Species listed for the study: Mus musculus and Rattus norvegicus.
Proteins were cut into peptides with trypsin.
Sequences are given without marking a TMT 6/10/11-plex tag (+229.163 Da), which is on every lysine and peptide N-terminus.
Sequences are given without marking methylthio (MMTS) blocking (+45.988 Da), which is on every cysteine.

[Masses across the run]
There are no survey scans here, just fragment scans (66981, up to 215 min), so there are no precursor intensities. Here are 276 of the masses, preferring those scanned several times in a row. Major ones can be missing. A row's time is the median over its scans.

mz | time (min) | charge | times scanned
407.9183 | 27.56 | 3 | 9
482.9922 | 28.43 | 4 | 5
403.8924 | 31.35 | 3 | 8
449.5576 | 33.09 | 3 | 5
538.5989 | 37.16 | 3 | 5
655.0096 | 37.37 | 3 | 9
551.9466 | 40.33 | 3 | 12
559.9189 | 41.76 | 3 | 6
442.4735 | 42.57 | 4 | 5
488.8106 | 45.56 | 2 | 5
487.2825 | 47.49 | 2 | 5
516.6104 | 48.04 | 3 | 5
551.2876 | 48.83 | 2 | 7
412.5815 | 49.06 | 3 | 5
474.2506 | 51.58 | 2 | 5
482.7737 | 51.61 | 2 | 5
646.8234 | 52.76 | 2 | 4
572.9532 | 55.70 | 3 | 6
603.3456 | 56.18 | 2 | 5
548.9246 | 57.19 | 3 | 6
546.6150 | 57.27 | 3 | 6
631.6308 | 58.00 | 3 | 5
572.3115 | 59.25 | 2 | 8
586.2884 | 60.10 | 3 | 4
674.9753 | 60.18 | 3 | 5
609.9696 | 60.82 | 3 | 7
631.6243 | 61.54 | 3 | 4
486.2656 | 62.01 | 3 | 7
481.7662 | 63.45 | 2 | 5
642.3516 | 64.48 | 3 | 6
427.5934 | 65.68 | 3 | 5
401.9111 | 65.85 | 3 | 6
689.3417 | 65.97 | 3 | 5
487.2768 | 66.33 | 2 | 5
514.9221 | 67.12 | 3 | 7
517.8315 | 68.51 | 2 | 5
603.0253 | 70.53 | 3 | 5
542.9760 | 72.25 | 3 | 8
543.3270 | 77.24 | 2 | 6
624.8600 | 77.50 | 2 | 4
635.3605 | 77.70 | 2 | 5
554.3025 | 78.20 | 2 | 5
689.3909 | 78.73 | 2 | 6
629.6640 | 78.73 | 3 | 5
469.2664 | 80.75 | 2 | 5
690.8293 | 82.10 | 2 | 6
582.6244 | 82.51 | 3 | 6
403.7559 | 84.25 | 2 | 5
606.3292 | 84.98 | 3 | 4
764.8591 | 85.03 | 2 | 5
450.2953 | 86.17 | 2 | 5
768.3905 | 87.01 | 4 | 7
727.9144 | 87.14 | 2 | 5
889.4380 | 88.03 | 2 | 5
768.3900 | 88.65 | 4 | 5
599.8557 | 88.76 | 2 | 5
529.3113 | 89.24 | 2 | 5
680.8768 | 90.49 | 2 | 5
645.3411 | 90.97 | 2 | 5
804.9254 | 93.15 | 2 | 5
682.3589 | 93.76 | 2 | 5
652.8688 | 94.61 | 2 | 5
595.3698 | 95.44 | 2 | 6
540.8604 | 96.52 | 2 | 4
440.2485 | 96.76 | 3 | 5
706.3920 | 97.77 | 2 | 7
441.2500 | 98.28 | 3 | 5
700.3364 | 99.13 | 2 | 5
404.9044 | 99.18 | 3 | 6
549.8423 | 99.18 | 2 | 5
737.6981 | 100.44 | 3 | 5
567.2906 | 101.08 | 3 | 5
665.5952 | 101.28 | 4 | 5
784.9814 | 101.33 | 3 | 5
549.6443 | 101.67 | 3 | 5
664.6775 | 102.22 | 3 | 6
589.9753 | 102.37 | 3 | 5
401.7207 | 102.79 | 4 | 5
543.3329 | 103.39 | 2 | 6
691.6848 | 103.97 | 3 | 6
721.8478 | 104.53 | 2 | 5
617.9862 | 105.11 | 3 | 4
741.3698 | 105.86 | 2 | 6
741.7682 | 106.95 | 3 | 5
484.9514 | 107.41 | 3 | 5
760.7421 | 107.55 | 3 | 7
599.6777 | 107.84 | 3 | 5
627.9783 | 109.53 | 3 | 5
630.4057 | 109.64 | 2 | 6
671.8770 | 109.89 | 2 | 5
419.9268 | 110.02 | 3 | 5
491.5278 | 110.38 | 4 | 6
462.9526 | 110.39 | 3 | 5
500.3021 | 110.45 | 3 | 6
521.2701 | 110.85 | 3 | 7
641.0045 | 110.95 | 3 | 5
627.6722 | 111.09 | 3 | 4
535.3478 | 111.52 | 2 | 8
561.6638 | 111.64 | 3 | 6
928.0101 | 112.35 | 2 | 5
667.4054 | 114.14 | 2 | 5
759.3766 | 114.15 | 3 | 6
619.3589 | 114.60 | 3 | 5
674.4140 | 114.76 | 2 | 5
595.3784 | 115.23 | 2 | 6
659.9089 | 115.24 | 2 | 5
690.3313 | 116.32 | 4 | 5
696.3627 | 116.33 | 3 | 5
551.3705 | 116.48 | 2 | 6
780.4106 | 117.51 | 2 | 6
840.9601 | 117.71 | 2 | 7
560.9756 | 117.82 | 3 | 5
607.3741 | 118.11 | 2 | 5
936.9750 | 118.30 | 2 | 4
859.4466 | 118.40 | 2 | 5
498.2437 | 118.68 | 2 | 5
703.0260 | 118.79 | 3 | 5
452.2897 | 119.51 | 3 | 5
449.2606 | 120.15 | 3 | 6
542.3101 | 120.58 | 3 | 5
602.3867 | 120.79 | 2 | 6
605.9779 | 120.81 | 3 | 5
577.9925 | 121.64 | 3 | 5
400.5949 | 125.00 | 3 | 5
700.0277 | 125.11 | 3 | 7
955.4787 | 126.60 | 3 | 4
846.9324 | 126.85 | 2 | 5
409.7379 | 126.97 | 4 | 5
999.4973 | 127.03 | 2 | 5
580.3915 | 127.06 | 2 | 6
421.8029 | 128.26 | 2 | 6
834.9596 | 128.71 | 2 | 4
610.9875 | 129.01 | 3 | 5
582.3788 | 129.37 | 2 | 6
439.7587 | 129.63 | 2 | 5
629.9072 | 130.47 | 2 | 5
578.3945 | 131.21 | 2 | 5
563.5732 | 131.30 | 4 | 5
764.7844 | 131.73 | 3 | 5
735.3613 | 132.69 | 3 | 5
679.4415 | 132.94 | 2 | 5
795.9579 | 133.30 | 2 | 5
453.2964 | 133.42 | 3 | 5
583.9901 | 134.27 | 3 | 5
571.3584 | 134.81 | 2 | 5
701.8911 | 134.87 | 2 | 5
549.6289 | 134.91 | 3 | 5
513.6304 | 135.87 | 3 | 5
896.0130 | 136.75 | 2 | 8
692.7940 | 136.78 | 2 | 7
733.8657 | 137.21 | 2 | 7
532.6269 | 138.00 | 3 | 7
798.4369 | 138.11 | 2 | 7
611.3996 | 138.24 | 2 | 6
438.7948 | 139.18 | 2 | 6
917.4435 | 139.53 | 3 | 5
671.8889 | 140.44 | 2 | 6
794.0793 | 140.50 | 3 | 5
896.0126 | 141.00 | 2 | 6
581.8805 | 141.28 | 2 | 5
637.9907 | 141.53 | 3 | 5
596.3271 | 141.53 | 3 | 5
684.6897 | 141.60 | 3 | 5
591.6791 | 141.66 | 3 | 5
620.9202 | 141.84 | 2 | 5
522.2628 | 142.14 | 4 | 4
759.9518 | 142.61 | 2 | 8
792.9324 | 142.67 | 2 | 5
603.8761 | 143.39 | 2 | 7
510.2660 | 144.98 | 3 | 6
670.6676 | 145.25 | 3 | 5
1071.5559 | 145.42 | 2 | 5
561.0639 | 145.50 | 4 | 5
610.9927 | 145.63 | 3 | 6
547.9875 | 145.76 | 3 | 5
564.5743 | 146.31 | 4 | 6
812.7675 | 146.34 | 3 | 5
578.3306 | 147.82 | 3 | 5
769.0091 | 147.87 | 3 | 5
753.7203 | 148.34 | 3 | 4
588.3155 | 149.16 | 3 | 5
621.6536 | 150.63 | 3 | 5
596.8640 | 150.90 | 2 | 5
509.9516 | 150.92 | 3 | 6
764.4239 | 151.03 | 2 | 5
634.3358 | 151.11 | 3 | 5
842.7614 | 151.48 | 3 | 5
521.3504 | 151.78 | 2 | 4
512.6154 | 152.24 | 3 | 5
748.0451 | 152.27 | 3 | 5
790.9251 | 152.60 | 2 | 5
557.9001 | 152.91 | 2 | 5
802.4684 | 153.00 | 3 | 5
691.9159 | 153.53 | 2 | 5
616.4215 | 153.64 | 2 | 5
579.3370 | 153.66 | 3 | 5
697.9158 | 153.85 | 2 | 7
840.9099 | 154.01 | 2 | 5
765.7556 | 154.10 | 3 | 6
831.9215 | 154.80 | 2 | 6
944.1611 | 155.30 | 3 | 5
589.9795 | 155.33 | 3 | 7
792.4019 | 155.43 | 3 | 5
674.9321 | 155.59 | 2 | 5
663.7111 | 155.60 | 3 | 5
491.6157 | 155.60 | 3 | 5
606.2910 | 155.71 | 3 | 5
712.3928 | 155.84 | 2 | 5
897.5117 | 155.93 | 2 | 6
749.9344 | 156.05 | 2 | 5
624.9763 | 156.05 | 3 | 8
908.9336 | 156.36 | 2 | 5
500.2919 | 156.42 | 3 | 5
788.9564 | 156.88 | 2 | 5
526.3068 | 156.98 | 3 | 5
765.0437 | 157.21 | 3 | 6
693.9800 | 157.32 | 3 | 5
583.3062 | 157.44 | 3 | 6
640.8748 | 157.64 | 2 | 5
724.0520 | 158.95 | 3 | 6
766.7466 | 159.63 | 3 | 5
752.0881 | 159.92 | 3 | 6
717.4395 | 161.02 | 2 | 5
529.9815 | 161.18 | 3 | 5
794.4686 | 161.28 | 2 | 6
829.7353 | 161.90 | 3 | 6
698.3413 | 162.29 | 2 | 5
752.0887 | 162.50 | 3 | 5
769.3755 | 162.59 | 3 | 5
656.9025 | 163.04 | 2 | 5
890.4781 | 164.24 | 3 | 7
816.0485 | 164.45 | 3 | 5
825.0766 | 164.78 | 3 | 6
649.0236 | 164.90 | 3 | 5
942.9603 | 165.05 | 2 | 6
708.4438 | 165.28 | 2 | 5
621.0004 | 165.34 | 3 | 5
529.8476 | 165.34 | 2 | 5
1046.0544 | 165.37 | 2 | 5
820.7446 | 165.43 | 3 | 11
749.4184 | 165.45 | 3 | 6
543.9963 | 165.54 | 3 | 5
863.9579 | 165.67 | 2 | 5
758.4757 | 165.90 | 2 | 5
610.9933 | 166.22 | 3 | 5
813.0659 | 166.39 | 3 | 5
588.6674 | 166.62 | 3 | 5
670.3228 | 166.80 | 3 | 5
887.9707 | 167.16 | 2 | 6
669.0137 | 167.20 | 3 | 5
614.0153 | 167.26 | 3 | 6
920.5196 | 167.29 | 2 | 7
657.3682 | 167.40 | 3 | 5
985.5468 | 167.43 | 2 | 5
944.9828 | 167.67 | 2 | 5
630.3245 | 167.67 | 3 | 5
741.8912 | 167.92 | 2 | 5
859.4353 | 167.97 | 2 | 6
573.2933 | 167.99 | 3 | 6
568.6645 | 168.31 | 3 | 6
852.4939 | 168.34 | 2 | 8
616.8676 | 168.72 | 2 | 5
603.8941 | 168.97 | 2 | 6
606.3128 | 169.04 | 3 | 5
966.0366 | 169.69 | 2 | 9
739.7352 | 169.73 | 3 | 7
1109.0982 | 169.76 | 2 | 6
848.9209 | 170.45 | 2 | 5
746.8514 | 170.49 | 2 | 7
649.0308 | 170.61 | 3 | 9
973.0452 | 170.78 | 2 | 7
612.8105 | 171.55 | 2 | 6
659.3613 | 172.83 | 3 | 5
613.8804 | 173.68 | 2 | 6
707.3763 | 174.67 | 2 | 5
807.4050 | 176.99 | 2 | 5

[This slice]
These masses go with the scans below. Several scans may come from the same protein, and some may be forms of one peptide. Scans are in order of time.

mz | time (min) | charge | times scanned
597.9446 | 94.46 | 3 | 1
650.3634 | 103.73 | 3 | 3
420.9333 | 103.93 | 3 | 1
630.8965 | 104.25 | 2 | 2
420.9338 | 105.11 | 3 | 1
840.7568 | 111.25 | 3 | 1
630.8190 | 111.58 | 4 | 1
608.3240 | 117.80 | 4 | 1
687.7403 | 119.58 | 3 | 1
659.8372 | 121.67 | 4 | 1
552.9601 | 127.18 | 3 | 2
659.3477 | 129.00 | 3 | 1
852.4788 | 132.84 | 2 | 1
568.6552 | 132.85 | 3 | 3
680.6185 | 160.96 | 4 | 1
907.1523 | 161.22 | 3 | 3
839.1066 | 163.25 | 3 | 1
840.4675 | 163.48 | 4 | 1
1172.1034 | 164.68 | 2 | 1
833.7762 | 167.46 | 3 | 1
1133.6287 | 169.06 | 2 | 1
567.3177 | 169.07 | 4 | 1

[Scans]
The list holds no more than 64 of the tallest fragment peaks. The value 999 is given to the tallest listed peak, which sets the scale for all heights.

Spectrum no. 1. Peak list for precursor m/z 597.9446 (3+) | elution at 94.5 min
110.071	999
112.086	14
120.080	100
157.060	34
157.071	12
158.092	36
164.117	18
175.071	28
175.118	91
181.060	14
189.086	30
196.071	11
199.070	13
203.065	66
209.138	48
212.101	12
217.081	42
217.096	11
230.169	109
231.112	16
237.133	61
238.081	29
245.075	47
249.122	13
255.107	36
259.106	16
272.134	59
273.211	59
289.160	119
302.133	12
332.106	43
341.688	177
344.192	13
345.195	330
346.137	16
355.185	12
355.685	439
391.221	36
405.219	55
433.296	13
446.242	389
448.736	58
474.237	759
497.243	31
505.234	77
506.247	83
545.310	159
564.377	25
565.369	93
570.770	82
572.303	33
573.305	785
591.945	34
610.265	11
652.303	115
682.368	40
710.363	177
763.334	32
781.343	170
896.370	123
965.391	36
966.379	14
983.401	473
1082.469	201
Best match: DEVHVSDEFSENR
How sure: 99%
Peak labels: 110.07 = H immonium; 112.09 = R-NH3 immonium; 120.08 = F immonium; 158.09 = y1-NH3; 175.07 = internal SD-CO; 175.12 = y1; 189.09 = internal SE-CO; 199.07 = internal SE-H2O; 203.07 = internal SD; 209.14 = internal VH-CO; 217.08 = internal SE; 230.17 = tag ion; 237.13 = internal VH; 245.08 = internal DE; 272.13 = y2-NH3; 289.16 = y2; 302.13 = internal VSD; 332.11 = internal SDE; 345.20 = b1; 355.69 = b4++; 405.22 = b5++; 446.24 = a2; 448.74 = b6++; 474.24 = b2; 497.24 = b7-H2O++; 505.23 = y4; 506.25 = b7++; 545.31 = a3; 570.77 = b8++; 573.31 = b3; 591.95 = p-H2O+++; 610.27 = y10++; 652.30 = y5; 682.37 = a4; 710.36 = b4; 763.33 = y6-H2O; 781.34 = y6; 896.37 = y7; 965.39 = y8-H2O; 966.38 = y8-NH3; 983.40 = y8; 1082.47 = y9

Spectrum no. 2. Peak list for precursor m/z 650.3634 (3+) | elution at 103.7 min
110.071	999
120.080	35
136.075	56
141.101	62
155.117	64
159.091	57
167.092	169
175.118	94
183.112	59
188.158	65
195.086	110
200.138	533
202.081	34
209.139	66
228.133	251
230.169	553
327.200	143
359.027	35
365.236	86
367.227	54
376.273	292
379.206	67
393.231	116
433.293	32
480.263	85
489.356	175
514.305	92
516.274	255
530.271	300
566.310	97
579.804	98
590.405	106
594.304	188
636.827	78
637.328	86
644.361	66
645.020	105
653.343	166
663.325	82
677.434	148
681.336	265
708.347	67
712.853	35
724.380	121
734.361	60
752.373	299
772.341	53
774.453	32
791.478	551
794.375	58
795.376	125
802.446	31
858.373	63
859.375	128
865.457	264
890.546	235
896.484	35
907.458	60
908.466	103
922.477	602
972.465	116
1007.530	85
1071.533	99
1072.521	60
Best match: YSNSALGHVNSTIK
How sure: 99%
Peak labels: 110.07 = H immonium; 136.08 = Y immonium; 167.09 = internal GH-CO; 195.09 = internal GH; 202.08 = internal SN; 230.17 = tag ion; 365.24 = a1; 376.27 = y1; 379.21 = internal ALGH; 393.23 = b1; 480.26 = b2; 489.36 = y2; 514.31 = y7++; 530.27 = b8++; 566.31 = a3; 579.80 = b9++; 590.41 = y3; 594.30 = b3; 636.83 = b10++; 637.33 = b10++ isotope; 644.36 = p-H2O+++; 653.34 = a4; 663.33 = b4-H2O; 677.43 = y4; 681.34 = b4; 724.38 = a5; 734.36 = b5-H2O; 752.37 = b5; 774.45 = y5-NH3; 791.48 = y5; 865.46 = b6; 890.55 = y6; 922.48 = b7

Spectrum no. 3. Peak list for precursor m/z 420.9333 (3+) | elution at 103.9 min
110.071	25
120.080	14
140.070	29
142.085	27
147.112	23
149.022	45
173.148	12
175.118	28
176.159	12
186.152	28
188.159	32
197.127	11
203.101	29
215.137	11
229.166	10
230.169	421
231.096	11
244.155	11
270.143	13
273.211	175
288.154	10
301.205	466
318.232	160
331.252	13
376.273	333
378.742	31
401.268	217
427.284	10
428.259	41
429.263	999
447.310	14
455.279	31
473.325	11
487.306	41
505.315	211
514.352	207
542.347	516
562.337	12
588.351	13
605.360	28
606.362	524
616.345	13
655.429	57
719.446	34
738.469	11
Best match: AQIITEK
How sure: 99%
Peak labels: 197.13 = internal IT-H2O; 203.10 = internal TE-CO; 215.14 = internal IT; 230.17 = tag ion; 231.10 = internal TE; 244.16 = y2-H2O++; 273.21 = a1; 301.21 = b1; 376.27 = y1; 401.27 = a2; 429.26 = b2; 487.31 = y2-H2O; 505.32 = y2; 514.35 = a3; 542.35 = b3; 588.35 = y3-H2O; 606.36 = y3; 655.43 = b4; 719.45 = y4; 738.47 = b5-H2O

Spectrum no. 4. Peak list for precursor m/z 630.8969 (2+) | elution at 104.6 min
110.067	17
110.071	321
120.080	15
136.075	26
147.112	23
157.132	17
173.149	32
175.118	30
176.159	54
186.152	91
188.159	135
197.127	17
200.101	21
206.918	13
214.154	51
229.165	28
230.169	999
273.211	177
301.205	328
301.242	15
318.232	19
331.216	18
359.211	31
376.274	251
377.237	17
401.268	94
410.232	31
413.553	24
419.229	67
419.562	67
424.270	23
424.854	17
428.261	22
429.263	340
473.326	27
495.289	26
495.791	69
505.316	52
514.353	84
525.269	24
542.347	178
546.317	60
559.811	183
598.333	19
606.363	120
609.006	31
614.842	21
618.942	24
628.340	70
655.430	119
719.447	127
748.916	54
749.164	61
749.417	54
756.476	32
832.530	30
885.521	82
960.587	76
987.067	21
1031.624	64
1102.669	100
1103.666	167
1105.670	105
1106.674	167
Same neutral mass as scan 3, in a different charge state. Recurring here: scan 3's b1, b2, b3, b4, y1, y2, y3 and y4.
Best match: AQIITEK
How sure: 99%
Peak labels: 230.17 = tag ion; 273.21 = a1; 301.21 = b1; 376.27 = y1; 401.27 = a2; 429.26 = b2; 505.32 = y2; 514.35 = a3; 542.35 = b3; 606.36 = y3; 655.43 = b4; 719.45 = y4; 756.48 = b5; 832.53 = y5; 885.52 = b6; 960.59 = y6

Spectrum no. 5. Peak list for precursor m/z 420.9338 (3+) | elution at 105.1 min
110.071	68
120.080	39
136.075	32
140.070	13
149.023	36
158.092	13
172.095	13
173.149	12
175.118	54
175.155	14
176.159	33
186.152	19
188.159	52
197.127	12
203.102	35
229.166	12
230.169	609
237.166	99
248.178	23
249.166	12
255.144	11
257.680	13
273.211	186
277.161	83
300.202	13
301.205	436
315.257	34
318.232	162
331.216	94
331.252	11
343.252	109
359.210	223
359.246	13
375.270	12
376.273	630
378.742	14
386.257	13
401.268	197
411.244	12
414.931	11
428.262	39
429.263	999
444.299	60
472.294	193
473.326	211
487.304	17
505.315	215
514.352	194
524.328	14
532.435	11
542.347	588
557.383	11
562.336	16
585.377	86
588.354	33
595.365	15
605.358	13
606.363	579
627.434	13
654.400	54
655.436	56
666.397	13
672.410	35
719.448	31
Same neutral mass as scan 4, at another charge and at about the same time. The peaks in common include that scan's b1, b2, b3, b4, y1, y2, y3 and y4.
Best match: AQIITEK
How sure: 98%
Peak labels: 230.17 = tag ion; 273.21 = a1; 301.21 = b1; 359.25 = y1-NH3; 376.27 = y1; 401.27 = a2; 414.93 = p-H2O+++; 429.26 = b2; 487.30 = y2-H2O; 505.32 = y2; 514.35 = a3; 542.35 = b3; 588.35 = y3-H2O; 606.36 = y3; 627.43 = a4; 655.44 = b4; 719.45 = y4

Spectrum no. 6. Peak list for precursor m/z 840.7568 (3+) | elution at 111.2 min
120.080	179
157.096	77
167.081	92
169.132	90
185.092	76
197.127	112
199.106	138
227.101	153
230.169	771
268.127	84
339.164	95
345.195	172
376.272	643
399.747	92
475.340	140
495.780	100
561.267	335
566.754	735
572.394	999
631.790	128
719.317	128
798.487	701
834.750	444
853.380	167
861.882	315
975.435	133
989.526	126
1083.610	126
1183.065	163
Best match: DSEGRNEDASFPSTPEPVK
How sure: 90%
Peak labels: 120.08 = F immonium; 157.10 = internal PS-CO; 167.08 = internal PS-H2O; 169.13 = internal PV-CO; 185.09 = internal PS; 197.13 = internal PV; 199.11 = internal TP; 227.10 = internal PE; 230.17 = tag ion; 345.20 = b1; 376.27 = y1; 399.75 = y5++; 475.34 = y2; 561.27 = b3; 566.75 = b8++; 572.39 = y3; 719.32 = b11++; 798.49 = y5; 834.75 = p-H2O+++; 853.38 = b14-NH3++; 861.88 = b14++; 1083.61 = y8

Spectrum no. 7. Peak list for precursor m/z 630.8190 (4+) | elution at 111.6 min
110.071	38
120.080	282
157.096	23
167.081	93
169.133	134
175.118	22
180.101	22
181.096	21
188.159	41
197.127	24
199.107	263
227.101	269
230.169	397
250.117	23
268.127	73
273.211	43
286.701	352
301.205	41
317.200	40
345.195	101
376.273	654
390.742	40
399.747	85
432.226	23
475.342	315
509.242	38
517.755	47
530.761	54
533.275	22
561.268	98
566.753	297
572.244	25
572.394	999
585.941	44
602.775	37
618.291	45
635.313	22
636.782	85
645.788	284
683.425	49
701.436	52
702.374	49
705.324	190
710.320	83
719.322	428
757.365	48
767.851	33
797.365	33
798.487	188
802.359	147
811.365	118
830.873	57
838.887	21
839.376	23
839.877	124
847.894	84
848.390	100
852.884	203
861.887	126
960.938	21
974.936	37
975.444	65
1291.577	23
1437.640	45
Same neutral mass as scan 6, in a different charge state and at about the same time. The peaks in common include that scan's b8++, b11++, b14++, y1, y2, y3, y5 and y5++.
Best match: DSEGRNEDASFPSTPEPVK
How sure: 99%
Peak labels: 120.08 = F immonium; 169.13 = internal PV-CO; 181.10 = internal TP-H2O; 197.13 = internal PV; 199.11 = internal TP; 227.10 = internal PE; 230.17 = tag ion; 286.70 = y3++; 317.20 = a1; 345.20 = b1; 376.27 = y1; 390.74 = y5-H2O++; 399.75 = y5++; 432.23 = b2; 475.34 = y2; 509.24 = b7++; 533.28 = a3; 561.27 = b3; 566.75 = b8++; 572.39 = y3; 618.29 = b4; 636.78 = b10-H2O++; 645.79 = b10++; 683.43 = y4-H2O; 701.44 = y4; 710.32 = b11-H2O++; 719.32 = b11++; 757.37 = b5-NH3; 767.85 = b12++; 798.49 = y5; 802.36 = b13-H2O++; 811.37 = b13++; 852.88 = b14-H2O++; 861.89 = b14++; 974.94 = b16++; 975.44 = b16++ isotope; 1437.64 = b11

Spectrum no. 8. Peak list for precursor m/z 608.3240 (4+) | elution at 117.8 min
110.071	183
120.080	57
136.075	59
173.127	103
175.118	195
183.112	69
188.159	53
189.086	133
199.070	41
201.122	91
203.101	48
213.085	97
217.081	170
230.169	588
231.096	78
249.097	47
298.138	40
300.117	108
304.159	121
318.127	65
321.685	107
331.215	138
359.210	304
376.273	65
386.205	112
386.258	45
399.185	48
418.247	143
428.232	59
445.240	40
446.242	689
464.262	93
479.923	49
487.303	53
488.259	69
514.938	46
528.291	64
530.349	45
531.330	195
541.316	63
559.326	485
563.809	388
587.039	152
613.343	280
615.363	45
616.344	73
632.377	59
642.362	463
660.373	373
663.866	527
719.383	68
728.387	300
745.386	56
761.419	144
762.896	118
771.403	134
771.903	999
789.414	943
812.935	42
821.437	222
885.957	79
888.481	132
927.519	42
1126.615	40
Best match: ESLTEVSETVAQHKEER
How sure: 99%
Peak labels: 110.07 = H immonium; 173.13 = internal SL-CO; 175.12 = y1; 183.11 = internal SL-H2O; 189.09 = internal SE-CO; 199.07 = internal SE-H2O; 201.12 = internal SL; 203.10 = internal TE-CO; 213.09 = internal TE-H2O; 217.08 = internal SE; 230.17 = tag ion; 231.10 = internal TE; 300.12 = internal SET-H2O; 304.16 = y2; 318.13 = internal SET; 331.22 = a1; 359.21 = b1; 418.25 = a2; 428.23 = b2-H2O; 446.24 = b2; 464.26 = y5++; 487.30 = internal KE; 514.94 = y11+++; 528.29 = y6++; 531.33 = a3; 541.32 = b3-H2O; 559.33 = b3; 563.81 = y7++; 613.34 = y8++; 616.34 = internal KEE; 632.38 = a4; 642.36 = b4-H2O; 660.37 = b4; 663.87 = y9++; 719.38 = y10-H2O++; 728.39 = y10++; 761.42 = a5; 762.90 = y11-H2O++; 771.40 = b5-H2O; 771.90 = y11++; 789.41 = b5; 821.44 = y12++; 885.96 = y13++; 888.48 = b6; 927.52 = y5; 1126.62 = y7

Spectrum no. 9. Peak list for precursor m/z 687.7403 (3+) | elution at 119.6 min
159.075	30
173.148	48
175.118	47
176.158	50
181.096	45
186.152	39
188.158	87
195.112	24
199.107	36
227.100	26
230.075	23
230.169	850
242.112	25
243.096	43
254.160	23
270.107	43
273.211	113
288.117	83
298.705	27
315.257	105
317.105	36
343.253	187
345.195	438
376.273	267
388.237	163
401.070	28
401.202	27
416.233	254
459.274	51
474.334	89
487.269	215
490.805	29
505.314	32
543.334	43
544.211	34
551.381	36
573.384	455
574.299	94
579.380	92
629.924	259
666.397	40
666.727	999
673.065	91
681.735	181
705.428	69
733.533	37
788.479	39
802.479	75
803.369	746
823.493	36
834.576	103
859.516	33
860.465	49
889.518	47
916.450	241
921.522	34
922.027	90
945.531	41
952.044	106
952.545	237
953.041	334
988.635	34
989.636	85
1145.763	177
Best match: DAASNDIPTLTKK
How sure: 99%
Peak labels: 159.08 = internal AS; 181.10 = internal PT-H2O; 199.11 = internal PT; 230.08 = internal ND; 230.17 = tag ion; 317.11 = internal SND; 345.20 = b1; 376.27 = y1; 388.24 = a2; 416.23 = b2; 459.27 = a3; 474.33 = y4++; 487.27 = b3; 573.38 = y6++; 574.30 = b4; 629.92 = y7++; 681.74 = p-H2O+++; 733.53 = y2; 803.37 = b6; 823.49 = y11++; 834.58 = y3; 916.45 = b7; 1145.76 = y6

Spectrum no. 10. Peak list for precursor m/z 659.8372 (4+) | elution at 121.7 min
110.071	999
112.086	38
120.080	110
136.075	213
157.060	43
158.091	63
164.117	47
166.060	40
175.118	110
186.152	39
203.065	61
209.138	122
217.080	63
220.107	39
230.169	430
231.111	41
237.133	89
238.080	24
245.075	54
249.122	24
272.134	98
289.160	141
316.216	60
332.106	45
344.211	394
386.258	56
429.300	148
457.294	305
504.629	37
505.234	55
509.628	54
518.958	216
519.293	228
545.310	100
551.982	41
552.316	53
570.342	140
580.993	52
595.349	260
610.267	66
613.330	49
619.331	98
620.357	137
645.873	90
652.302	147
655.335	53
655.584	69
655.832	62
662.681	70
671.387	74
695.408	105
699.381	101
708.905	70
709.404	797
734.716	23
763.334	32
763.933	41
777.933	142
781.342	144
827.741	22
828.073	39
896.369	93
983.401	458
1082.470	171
Against scan 1, the neutral mass is about 844.51 Da heavier. Shared peaks include scan 1's y2, y4, y5, y6, y7, y8, y9 and y10++. Shifted by that mass, divided by the ion's charge: scan 1's b4++ to 777.93 (b9++ here).
Best match: NIYPKDEVHVSDEFSENR
How sure: 99%
Peak labels: 110.07 = H immonium; 112.09 = R-NH3 immonium; 120.08 = F immonium; 136.08 = Y immonium; 158.09 = y1-NH3; 175.12 = y1; 203.07 = internal SD; 209.14 = internal VH-CO; 217.08 = internal SE; 230.17 = tag ion; 237.13 = internal VH; 245.08 = internal DE; 272.13 = y2-NH3; 289.16 = y2; 316.22 = a1; 332.11 = internal SDE; 344.21 = b1; 429.30 = a2; 457.29 = b2; 505.23 = y4; 518.96 = b9+++; 519.29 = b9+++ isotope; 551.98 = b10+++; 552.32 = b10+++ isotope; 570.34 = internal PKD; 580.99 = b11+++; 595.35 = b6++; 610.27 = y10++; 619.33 = b12+++; 620.36 = b3; 652.30 = y5; 655.34 = p-H2O++++; 655.58 = p-NH3++++; 655.83 = p-NH3++++ isotope; 699.38 = internal PKDE; 709.40 = b8++; 763.33 = y6-H2O; 777.93 = b9++; 781.34 = y6; 896.37 = y7; 983.40 = y8; 1082.47 = y9

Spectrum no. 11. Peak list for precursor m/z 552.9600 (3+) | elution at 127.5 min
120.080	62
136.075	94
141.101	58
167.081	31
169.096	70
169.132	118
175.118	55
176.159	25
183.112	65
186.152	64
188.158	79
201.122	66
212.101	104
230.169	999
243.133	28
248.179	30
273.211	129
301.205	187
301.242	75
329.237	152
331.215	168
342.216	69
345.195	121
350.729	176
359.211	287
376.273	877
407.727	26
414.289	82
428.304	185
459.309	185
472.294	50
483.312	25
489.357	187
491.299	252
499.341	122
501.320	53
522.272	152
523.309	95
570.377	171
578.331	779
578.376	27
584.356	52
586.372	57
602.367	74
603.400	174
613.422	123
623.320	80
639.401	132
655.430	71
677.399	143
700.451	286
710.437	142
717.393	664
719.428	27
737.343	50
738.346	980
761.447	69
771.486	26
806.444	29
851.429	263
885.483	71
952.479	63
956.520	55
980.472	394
Best match: EYTDLEVSDK
How sure: 99%
Peak labels: 136.08 = Y immonium; 230.17 = tag ion; 243.13 = internal LE; 331.22 = a1; 359.21 = b1; 376.27 = y1; 491.30 = y2; 522.27 = b2; 578.33 = y3; 623.32 = b3; 677.40 = y4; 738.35 = b4; 806.44 = y5; 851.43 = b5; 952.48 = a6; 980.47 = b6

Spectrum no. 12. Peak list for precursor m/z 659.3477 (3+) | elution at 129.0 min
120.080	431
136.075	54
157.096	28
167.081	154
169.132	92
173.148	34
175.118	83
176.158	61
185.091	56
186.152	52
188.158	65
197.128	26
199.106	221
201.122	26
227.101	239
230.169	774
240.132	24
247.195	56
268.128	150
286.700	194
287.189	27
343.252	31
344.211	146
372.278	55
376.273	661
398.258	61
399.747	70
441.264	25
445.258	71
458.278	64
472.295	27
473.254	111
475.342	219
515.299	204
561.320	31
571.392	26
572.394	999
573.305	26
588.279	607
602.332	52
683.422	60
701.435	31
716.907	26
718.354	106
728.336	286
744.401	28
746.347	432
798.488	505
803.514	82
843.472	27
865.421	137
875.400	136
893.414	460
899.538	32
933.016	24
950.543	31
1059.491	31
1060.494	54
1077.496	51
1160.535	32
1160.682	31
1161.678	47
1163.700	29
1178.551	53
Relative to scan 7, this peptide measures about 544.23 Da lighter. Shared peaks include scan 7's y1, y2, y3, y3++, y4, y5 and y5++. Shifted by that mass: scan 7's b11 to 893.41 (b6 here).
Best match: NEDASFPSTPEPVK
How sure: 99%
Peak labels: 120.08 = F immonium; 157.10 = internal PS-CO; 167.08 = internal PS-H2O; 169.13 = internal PV-CO; 185.09 = internal PS; 197.13 = internal PV; 199.11 = internal TP; 227.10 = internal PE; 230.17 = tag ion; 286.70 = y3++; 344.21 = b1; 376.27 = y1; 399.75 = y5++; 441.26 = y6-H2O++; 445.26 = a2; 473.25 = b2; 475.34 = y2; 572.39 = y3; 588.28 = b3; 683.42 = y4-H2O; 701.44 = y4; 718.35 = a5; 728.34 = b5-H2O; 746.35 = b5; 798.49 = y5; 865.42 = a6; 875.40 = b6-H2O; 893.41 = b6; 899.54 = y6; 1059.49 = b8-H2O; 1077.50 = b8; 1160.54 = b9-H2O; 1178.55 = b9

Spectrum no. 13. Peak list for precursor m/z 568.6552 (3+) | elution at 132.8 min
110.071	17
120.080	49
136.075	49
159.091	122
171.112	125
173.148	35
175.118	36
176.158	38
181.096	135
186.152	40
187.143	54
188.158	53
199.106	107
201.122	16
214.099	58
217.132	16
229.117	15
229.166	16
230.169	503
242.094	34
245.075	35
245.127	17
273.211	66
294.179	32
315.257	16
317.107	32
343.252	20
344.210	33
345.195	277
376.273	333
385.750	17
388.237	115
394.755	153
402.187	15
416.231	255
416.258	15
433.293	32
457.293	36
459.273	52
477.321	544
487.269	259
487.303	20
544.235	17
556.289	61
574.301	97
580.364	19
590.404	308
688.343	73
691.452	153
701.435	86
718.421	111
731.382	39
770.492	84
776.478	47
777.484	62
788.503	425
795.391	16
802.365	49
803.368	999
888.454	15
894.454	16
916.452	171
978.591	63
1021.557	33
Relative to scan 9, the neutral mass is about 357.26 Da lighter. The peaks in common include scan 9's b1, b2, b3, b4, b6, b7 and y1. Moved by the same mass, divided by the ion's charge: that scan's y3 to 477.32 (y2 here), y6 to 788.50 (y5 here), y6++ to 394.76 (y5++ here).
Best match: DAASNDIPTLTK
How sure: 99%
Peak labels: 171.11 = internal PT-CO; 181.10 = internal PT-H2O; 199.11 = internal PT; 201.12 = internal DI-CO; 229.12 = internal DI; 230.17 = tag ion; 317.11 = internal SND; 345.20 = b1; 376.27 = y1; 385.75 = y5-H2O++; 388.24 = a2; 394.76 = y5++; 416.23 = b2; 459.27 = a3; 477.32 = y2; 487.27 = b3; 556.29 = b4-H2O; 574.30 = b4; 590.40 = y3; 688.34 = b5; 691.45 = y4; 770.49 = y5-H2O; 788.50 = y5; 803.37 = b6; 888.45 = a7; 916.45 = b7

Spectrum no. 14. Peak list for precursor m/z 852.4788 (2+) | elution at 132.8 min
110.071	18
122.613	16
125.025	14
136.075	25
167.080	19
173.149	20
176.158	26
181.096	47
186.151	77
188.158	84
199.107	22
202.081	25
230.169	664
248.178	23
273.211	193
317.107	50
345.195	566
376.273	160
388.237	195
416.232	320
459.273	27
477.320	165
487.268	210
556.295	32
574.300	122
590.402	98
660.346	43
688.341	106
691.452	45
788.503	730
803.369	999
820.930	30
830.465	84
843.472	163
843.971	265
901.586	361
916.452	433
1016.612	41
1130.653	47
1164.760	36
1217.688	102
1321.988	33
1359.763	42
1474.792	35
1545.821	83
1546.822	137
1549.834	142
Same neutral mass as scan 13, at another charge and at about the same time. Recurring here: that scan's b5, b6, b7, y1, y2, y3, y4 and y5.
Best match: DAASNDIPTLTK
How sure: 99%
Peak labels: 181.10 = internal PT-H2O; 199.11 = internal PT; 202.08 = internal SN; 230.17 = tag ion; 317.11 = internal SND; 345.20 = b1; 376.27 = y1; 388.24 = a2; 416.23 = b2; 459.27 = a3; 477.32 = y2; 487.27 = b3; 556.30 = b4-H2O; 574.30 = b4; 590.40 = y3; 660.35 = a5; 688.34 = b5; 691.45 = y4; 788.50 = y5; 803.37 = b6; 843.47 = p-H2O++; 843.97 = p-NH3++; 901.59 = y6; 916.45 = b7; 1016.61 = y7; 1130.65 = y8; 1217.69 = y9; 1359.76 = y11

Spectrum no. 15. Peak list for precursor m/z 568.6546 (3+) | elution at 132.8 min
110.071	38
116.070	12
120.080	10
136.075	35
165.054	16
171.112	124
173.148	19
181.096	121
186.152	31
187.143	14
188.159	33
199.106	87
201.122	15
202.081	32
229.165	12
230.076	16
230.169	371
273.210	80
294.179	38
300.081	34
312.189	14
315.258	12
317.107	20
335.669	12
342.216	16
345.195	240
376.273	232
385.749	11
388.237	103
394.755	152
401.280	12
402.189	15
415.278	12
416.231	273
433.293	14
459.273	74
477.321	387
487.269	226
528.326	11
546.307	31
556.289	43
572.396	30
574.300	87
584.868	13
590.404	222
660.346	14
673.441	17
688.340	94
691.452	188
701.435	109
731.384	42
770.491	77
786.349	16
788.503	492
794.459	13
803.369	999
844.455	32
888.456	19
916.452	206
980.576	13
Same neutral mass as scan 14, at another charge and at about the same time. The peaks in common include that scan's b5, b6, b7, y1, y2, y3, y4 and y5.
Best match: DAASNDIPTLTK
How sure: 99%
Peak labels: 171.11 = internal PT-CO; 181.10 = internal PT-H2O; 199.11 = internal PT; 202.08 = internal SN; 230.08 = internal ND; 230.17 = tag ion; 294.18 = internal IPT-H2O; 312.19 = internal IPT; 317.11 = internal SND; 345.20 = b1; 376.27 = y1; 385.75 = y5-H2O++; 388.24 = a2; 394.76 = y5++; 416.23 = b2; 459.27 = a3; 477.32 = y2; 487.27 = b3; 546.31 = a4; 556.29 = b4-H2O; 572.40 = y3-H2O; 574.30 = b4; 590.40 = y3; 660.35 = a5; 673.44 = y4-H2O; 688.34 = b5; 691.45 = y4; 770.49 = y5-H2O; 786.35 = b6-NH3; 788.50 = y5; 803.37 = b6; 888.46 = a7; 916.45 = b7

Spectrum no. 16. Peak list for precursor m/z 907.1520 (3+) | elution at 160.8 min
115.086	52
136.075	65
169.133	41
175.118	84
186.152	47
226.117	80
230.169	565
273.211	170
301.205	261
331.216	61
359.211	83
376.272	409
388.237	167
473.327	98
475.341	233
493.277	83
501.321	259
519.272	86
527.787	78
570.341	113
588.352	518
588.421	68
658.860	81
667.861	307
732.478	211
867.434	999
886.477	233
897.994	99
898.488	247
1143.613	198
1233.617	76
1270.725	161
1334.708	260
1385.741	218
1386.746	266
Best match: ASISPSNVSALEPQTEM[Oxidation]GSIVK
How sure: 99%
Peak labels: 226.12 = internal PQ; 230.17 = tag ion; 273.21 = a1; 301.21 = b1; 376.27 = y1; 388.24 = b2; 473.33 = a3; 475.34 = y2; 501.32 = b3; 570.34 = b4-H2O; 588.35 = b4; 588.42 = y3; 658.86 = y10-H2O++; 667.86 = y10++; 732.48 = y5; 886.48 = b7; 1143.61 = b10; 1334.71 = y10; 1385.74 = b12; 1386.75 = b12 isotope

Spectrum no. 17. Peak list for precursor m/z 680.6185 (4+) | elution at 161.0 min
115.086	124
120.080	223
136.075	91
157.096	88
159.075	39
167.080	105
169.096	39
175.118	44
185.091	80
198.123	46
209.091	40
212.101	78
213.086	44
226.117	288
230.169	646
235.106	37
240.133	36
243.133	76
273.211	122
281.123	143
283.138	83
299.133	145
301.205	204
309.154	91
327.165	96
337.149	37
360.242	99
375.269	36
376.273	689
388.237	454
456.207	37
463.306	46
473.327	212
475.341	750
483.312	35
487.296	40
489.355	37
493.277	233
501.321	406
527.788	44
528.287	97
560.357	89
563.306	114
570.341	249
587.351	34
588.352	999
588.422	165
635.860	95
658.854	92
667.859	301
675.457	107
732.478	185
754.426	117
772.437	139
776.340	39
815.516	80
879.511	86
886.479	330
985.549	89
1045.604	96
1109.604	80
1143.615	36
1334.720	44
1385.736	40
The same neutral mass as scan 16, at another charge and at about the same time. The peaks in common include scan 16's b10, b12, y1, y2, y3, y5, y10 and y10++.
Best match: ASISPSNVSALEPQTEM[Oxidation]GSIVK
How sure: 99%
Peak labels: 157.10 = internal SP-CO; 159.08 = internal SA; 167.08 = internal SP-H2O; 185.09 = internal SP; 198.12 = internal PQ-CO; 226.12 = internal PQ; 230.17 = tag ion; 243.13 = internal LE; 273.21 = a1; 281.12 = internal PSN-H2O; 299.13 = internal PSN; 301.21 = b1; 309.15 = internal PQT-H2O; 327.17 = internal PQT; 360.24 = a2; 376.27 = y1; 388.24 = b2; 456.21 = internal EPQT; 473.33 = a3; 475.34 = y2; 483.31 = b3-H2O; 501.32 = b3; 560.36 = a4; 570.34 = b4-H2O; 588.35 = b4; 588.42 = y3; 635.86 = y10-CH4SO++; 658.85 = y10-H2O++; 667.86 = y10++; 675.46 = y4; 732.48 = y5; 754.43 = b6-H2O; 772.44 = b6; 815.52 = y6-CH4SO; 879.51 = y6; 886.48 = b7; 985.55 = b8; 1045.60 = y8-CH4SO; 1109.60 = y8; 1143.62 = b10; 1334.72 = y10; 1385.74 = b12

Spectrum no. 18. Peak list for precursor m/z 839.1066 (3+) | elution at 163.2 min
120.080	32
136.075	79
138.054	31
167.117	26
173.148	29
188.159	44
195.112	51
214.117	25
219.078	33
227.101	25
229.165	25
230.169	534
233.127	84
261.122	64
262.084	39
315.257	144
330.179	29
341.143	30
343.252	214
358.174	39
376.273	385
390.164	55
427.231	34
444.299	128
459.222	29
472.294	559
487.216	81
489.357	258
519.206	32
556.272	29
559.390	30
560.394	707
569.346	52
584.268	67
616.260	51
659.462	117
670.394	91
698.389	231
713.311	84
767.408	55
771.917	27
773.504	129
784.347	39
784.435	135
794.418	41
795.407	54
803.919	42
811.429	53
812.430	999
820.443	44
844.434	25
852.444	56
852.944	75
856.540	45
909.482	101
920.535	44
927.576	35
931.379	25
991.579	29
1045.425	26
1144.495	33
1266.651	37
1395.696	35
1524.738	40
Best match: LEPENPPPYEEAM[Oxidation]NVALK
How sure: 99%
Peak labels: 136.08 = Y immonium; 167.12 = internal PP-CO; 195.11 = internal PP; 214.12 = internal NV; 219.08 = internal AM[Oxidation]; 227.10 = internal EP; 230.17 = tag ion; 233.13 = internal PY-CO; 261.12 = internal PY; 262.08 = internal M[Oxidation]N; 315.26 = a1; 341.14 = internal PEN; 343.25 = b1; 358.17 = internal PPY; 376.27 = y1; 390.16 = internal PYE; 444.30 = a2; 472.29 = b2; 487.22 = internal PPYE; 489.36 = y2; 519.21 = internal PYEE; 560.39 = y3; 569.35 = b3; 584.27 = internal PPPYE; 616.26 = internal PPYEE; 659.46 = y4; 670.39 = a4; 698.39 = b4; 713.31 = internal PPPYEE; 771.92 = y12-CH4SO++; 773.50 = y5; 784.44 = a5; 794.42 = b5-H2O; 795.41 = b5-NH3; 803.92 = y12++; 812.43 = b5; 820.44 = y13-CH4SO++; 852.44 = y13++; 852.94 = y13++ isotope; 856.54 = y6-CH4SO; 909.48 = b6; 920.54 = y6; 927.58 = y7-CH4SO; 991.58 = y7; 1266.65 = b9; 1395.70 = b10; 1524.74 = b11

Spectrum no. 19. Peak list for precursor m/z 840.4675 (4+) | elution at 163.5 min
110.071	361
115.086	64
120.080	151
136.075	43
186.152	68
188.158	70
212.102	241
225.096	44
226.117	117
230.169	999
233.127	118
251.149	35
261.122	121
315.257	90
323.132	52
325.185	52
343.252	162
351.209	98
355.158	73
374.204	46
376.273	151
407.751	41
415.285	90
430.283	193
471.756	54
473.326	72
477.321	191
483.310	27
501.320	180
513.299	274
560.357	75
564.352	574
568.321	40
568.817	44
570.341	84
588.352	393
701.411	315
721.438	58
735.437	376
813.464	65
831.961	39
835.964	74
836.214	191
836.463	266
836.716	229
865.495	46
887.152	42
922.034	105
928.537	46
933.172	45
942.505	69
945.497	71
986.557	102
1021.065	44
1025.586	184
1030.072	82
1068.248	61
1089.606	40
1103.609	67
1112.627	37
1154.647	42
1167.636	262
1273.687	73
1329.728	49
Best match: LSASPQELGKPYLESFQPNLHSTK
How sure: 99%
Peak labels: 110.07 = H immonium; 120.08 = F immonium; 136.08 = Y immonium; 212.10 = internal PN; 225.10 = internal HS; 226.12 = internal PQ; 230.17 = tag ion; 233.13 = internal PY-CO; 251.15 = internal LH; 261.12 = internal PY; 315.26 = a1; 325.19 = internal PNL; 343.25 = b1; 351.21 = y4++; 355.16 = internal PQE; 374.20 = internal PYL; 376.27 = y1; 407.75 = y5++; 415.29 = internal GK; 430.28 = b2; 473.33 = a3; 477.32 = y2; 483.31 = b3-H2O; 501.32 = b3; 513.30 = y7++; 560.36 = a4; 564.35 = y3; 568.32 = y8-H2O++; 568.82 = y8-NH3++; 570.34 = b4-H2O; 588.35 = b4; 701.41 = y4; 735.44 = b10++; 813.46 = b6; 835.96 = p-H2O++++; 836.21 = p-NH3++++; 836.46 = p-NH3++++ isotope; 836.72 = p-NH3++++ 2nd isotope; 865.50 = b12++; 922.03 = b13++; 928.54 = y6; 942.51 = b7; 945.50 = y14++; 986.56 = b14++; 1021.07 = b15-H2O++; 1025.59 = y7; 1030.07 = b15++; 1103.61 = b16++; 1167.64 = b17++; 1273.69 = y18++; 1329.73 = b20++

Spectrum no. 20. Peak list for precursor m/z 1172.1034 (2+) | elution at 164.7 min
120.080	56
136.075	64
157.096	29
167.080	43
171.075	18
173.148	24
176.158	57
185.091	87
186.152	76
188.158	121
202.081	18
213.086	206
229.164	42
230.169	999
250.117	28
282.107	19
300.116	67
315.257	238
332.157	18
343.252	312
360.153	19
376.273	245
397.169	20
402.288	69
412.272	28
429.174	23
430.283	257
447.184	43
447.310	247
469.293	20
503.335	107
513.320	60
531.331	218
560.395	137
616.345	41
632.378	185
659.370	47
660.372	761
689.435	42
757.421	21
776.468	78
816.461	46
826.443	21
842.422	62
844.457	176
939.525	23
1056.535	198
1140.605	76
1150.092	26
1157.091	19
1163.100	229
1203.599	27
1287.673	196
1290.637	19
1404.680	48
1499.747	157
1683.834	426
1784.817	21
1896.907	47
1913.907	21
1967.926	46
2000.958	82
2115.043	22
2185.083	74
Best match: LSTEPSPDFSNYSEIAK
How sure: 99%
Peak labels: 120.08 = F immonium; 136.08 = Y immonium; 157.10 = internal PS-CO; 167.08 = internal PS-H2O; 185.09 = internal PS; 202.08 = internal SN; 213.09 = internal PD; 230.17 = tag ion; 282.11 = internal SPD-H2O; 300.12 = internal SPD; 315.26 = a1; 343.25 = b1; 360.15 = internal PDF; 376.27 = y1; 397.17 = internal PSPD; 402.29 = a2; 412.27 = b2-H2O; 430.28 = b2; 447.18 = internal SPDF; 447.31 = y2; 503.34 = a3; 513.32 = b3-H2O; 531.33 = b3; 560.40 = y3; 632.38 = a4; 660.37 = b4; 689.44 = y4; 757.42 = b5; 776.47 = y5; 816.46 = a6; 826.44 = b6-H2O; 842.42 = y13++; 844.46 = b6; 939.53 = y6; 1056.54 = b8; 1140.61 = y8; 1163.10 = p-H2O++; 1203.60 = b9; 1287.67 = y9; 1290.64 = b10; 1404.68 = b11; 1499.75 = y11; 1683.83 = y13; 1896.91 = b15; 1913.91 = y15; 1967.93 = b16; 2000.96 = y16

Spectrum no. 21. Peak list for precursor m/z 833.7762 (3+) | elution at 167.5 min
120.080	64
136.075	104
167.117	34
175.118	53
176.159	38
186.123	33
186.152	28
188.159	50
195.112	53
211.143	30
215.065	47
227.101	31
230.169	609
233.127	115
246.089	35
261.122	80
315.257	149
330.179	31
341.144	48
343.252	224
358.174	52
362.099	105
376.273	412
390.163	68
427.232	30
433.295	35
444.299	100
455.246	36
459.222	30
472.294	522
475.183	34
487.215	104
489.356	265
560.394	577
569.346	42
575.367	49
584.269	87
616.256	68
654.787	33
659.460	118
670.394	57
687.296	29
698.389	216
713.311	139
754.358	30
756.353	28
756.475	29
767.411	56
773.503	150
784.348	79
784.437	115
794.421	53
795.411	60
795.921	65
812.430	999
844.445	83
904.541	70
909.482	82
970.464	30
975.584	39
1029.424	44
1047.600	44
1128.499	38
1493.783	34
Relative to scan 18, the neutral mass is about 15.99 Da lighter. Shared peaks include scan 18's b4, b5, b6, y1, y2, y3, y4 and y5. Shifted by that mass, divided by the ion's charge: scan 18's y6 to 904.54, y7 to 975.58, y12++ to 795.92, y13++ to 844.45.
Best match: LEPENPPPYEEAMNVALK
How sure: 99%
Peak labels: 136.08 = Y immonium; 167.12 = internal PP-CO; 195.11 = internal PP; 227.10 = internal EP; 230.17 = tag ion; 233.13 = internal PY-CO; 246.09 = internal MN; 261.12 = internal PY; 315.26 = a1; 341.14 = internal PEN; 343.25 = b1; 358.17 = internal PPY; 376.27 = y1; 390.16 = internal PYE; 444.30 = a2; 472.29 = b2; 487.22 = internal PPYE; 489.36 = y2; 560.39 = y3; 569.35 = b3; 584.27 = internal PPPYE; 616.26 = internal PPYEE; 659.46 = y4; 670.39 = a4; 687.30 = internal PPYEEA; 698.39 = b4; 713.31 = internal PPPYEE; 756.48 = y5-NH3; 773.50 = y5; 784.44 = a5; 794.42 = b5-H2O; 795.41 = b5-NH3; 795.92 = y12++; 812.43 = b5; 844.45 = y13++; 904.54 = y6; 909.48 = b6; 975.58 = y7; 1493.78 = y11

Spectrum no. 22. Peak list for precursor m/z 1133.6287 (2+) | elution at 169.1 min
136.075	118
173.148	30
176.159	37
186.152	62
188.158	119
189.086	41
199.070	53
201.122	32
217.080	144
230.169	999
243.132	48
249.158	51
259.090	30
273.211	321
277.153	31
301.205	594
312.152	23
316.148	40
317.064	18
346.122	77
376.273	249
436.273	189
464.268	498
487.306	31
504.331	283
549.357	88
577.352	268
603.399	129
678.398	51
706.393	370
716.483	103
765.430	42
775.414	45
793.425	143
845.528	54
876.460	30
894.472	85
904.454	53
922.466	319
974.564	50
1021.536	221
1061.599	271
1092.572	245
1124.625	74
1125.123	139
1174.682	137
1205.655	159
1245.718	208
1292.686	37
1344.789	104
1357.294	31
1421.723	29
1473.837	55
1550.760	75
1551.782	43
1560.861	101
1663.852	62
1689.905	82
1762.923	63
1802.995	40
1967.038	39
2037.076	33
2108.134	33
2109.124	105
Best match: AYLESEVAISEELVQK
How sure: 99%
Peak labels: 136.08 = Y immonium; 189.09 = internal ES-CO; 199.07 = internal ES-H2O; 201.12 = internal IS; 217.08 = internal ES; 230.17 = tag ion; 243.13 = internal LE; 249.16 = internal YL-CO; 259.09 = internal EE; 273.21 = a1; 277.15 = internal YL; 301.21 = b1; 316.15 = internal SEV; 346.12 = internal ESE; 376.27 = y1; 436.27 = a2; 464.27 = b2; 487.31 = y2-NH3; 504.33 = y2; 549.36 = a3; 577.35 = b3; 603.40 = y3; 678.40 = a4; 706.39 = b4; 716.48 = y4; 765.43 = a5; 775.41 = b5-H2O; 793.43 = b5; 845.53 = y5; 894.47 = a6; 904.45 = b6-H2O; 922.47 = b6; 974.56 = y6; 1021.54 = b7; 1061.60 = y7; 1092.57 = b8; 1124.63 = p-H2O++; 1125.12 = p-NH3++; 1174.68 = y8; 1205.66 = b9; 1245.72 = y9; 1292.69 = b10; 1344.79 = y10; 1421.72 = b11; 1473.84 = y11; 1550.76 = b12; 1560.86 = y12; 1663.85 = b13; 1689.91 = y13; 1762.92 = b14; 1803.00 = y14

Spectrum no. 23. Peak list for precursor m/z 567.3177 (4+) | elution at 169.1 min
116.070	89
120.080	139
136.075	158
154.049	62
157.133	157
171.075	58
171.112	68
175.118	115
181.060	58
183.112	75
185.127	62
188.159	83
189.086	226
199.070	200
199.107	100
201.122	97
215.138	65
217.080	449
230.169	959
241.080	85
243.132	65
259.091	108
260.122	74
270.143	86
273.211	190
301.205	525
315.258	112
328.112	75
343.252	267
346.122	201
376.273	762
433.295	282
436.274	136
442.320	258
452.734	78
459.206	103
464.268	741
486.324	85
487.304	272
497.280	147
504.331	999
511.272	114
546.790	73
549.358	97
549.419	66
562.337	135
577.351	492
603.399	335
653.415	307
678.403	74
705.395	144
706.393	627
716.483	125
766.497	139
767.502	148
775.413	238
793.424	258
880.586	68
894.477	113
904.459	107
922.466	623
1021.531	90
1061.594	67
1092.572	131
Same neutral mass as scan 22, in a different charge state and at about the same time. Recurring here: that scan's b6, b7, b8, y1, y2, y3, y4 and y7.
Best match: AYLESEVAISEELVQK
How sure: 99%
Peak labels: 136.08 = Y immonium; 157.13 = internal AI-CO; 171.11 = internal VA; 183.11 = internal IS-H2O; 185.13 = internal AI; 189.09 = internal ES-CO; 199.07 = internal ES-H2O; 201.12 = internal IS; 215.14 = internal LE-CO; 217.08 = internal ES; 230.17 = tag ion; 241.08 = internal EE-H2O; 243.13 = internal LE; 259.09 = internal EE; 273.21 = a1; 301.21 = b1; 328.11 = internal ESE-H2O; 346.12 = internal ESE; 376.27 = y1; 436.27 = a2; 459.21 = internal LESE; 464.27 = b2; 486.32 = y2-H2O; 487.30 = y2-NH3; 504.33 = y2; 549.36 = a3; 577.35 = b3; 603.40 = y3; 678.40 = a4; 706.39 = b4; 716.48 = y4; 775.41 = b5-H2O; 793.42 = b5; 894.48 = a6; 904.46 = b6-H2O; 922.47 = b6; 1021.53 = b7; 1061.59 = y7; 1092.57 = b8

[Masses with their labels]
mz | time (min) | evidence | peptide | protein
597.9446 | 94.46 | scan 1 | DEVHVSDEFSENR | Rtn4
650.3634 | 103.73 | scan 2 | YSNSALGHVNSTIK | Rtn4
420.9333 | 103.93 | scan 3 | AQIITEK | Rtn4
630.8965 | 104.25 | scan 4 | AQIITEK | Rtn4
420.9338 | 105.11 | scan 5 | AQIITEK | Rtn4
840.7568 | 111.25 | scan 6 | DSEGRNEDASFPSTPEPVK | Rtn4
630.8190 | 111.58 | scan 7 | DSEGRNEDASFPSTPEPVK | Rtn4
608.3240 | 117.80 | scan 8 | ESLTEVSETVAQHKEER | Rtn4
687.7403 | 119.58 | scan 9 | DAASNDIPTLTKK | Rtn4
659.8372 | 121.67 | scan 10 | NIYPKDEVHVSDEFSENR | Rtn4
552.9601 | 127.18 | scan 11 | EYTDLEVSDK | Rtn4
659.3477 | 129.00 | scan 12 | NEDASFPSTPEPVK | Rtn4
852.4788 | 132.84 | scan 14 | DAASNDIPTLTK | Rtn4
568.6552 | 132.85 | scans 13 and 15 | DAASNDIPTLTK | Rtn4
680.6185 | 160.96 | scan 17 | ASISPSNVSALEPQTEM[Oxidation]GSIVK | Rtn4
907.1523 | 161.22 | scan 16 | ASISPSNVSALEPQTEM[Oxidation]GSIVK | Rtn4
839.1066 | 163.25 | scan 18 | LEPENPPPYEEAM[Oxidation]NVALK | Rtn4
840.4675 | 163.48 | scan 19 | LSASPQELGKPYLESFQPNLHSTK | Rtn4
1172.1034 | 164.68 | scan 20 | LSTEPSPDFSNYSEIAK | Rtn4
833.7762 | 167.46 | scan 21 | LEPENPPPYEEAMNVALK | Rtn4
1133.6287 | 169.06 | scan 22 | AYLESEVAISEELVQK | Rtn4
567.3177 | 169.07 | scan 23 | AYLESEVAISEELVQK | Rtn4

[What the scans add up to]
- Scans 1, 2, 3, 4, 5, 6, 7, 8, 9, 10, 11, 12, 13, 14, 15, 16, 17, 18, 19, 20, 21, 22 and 23: 15 peptides of Reticulon-4 (Rtn4, Q9JK11, Rattus norvegicus). These scans cover residues 416-434, 480-486, 629-646, 684-700, 746-799, 861-870, 896-913, 919-940 and 1046-1075 of its 1163 residues.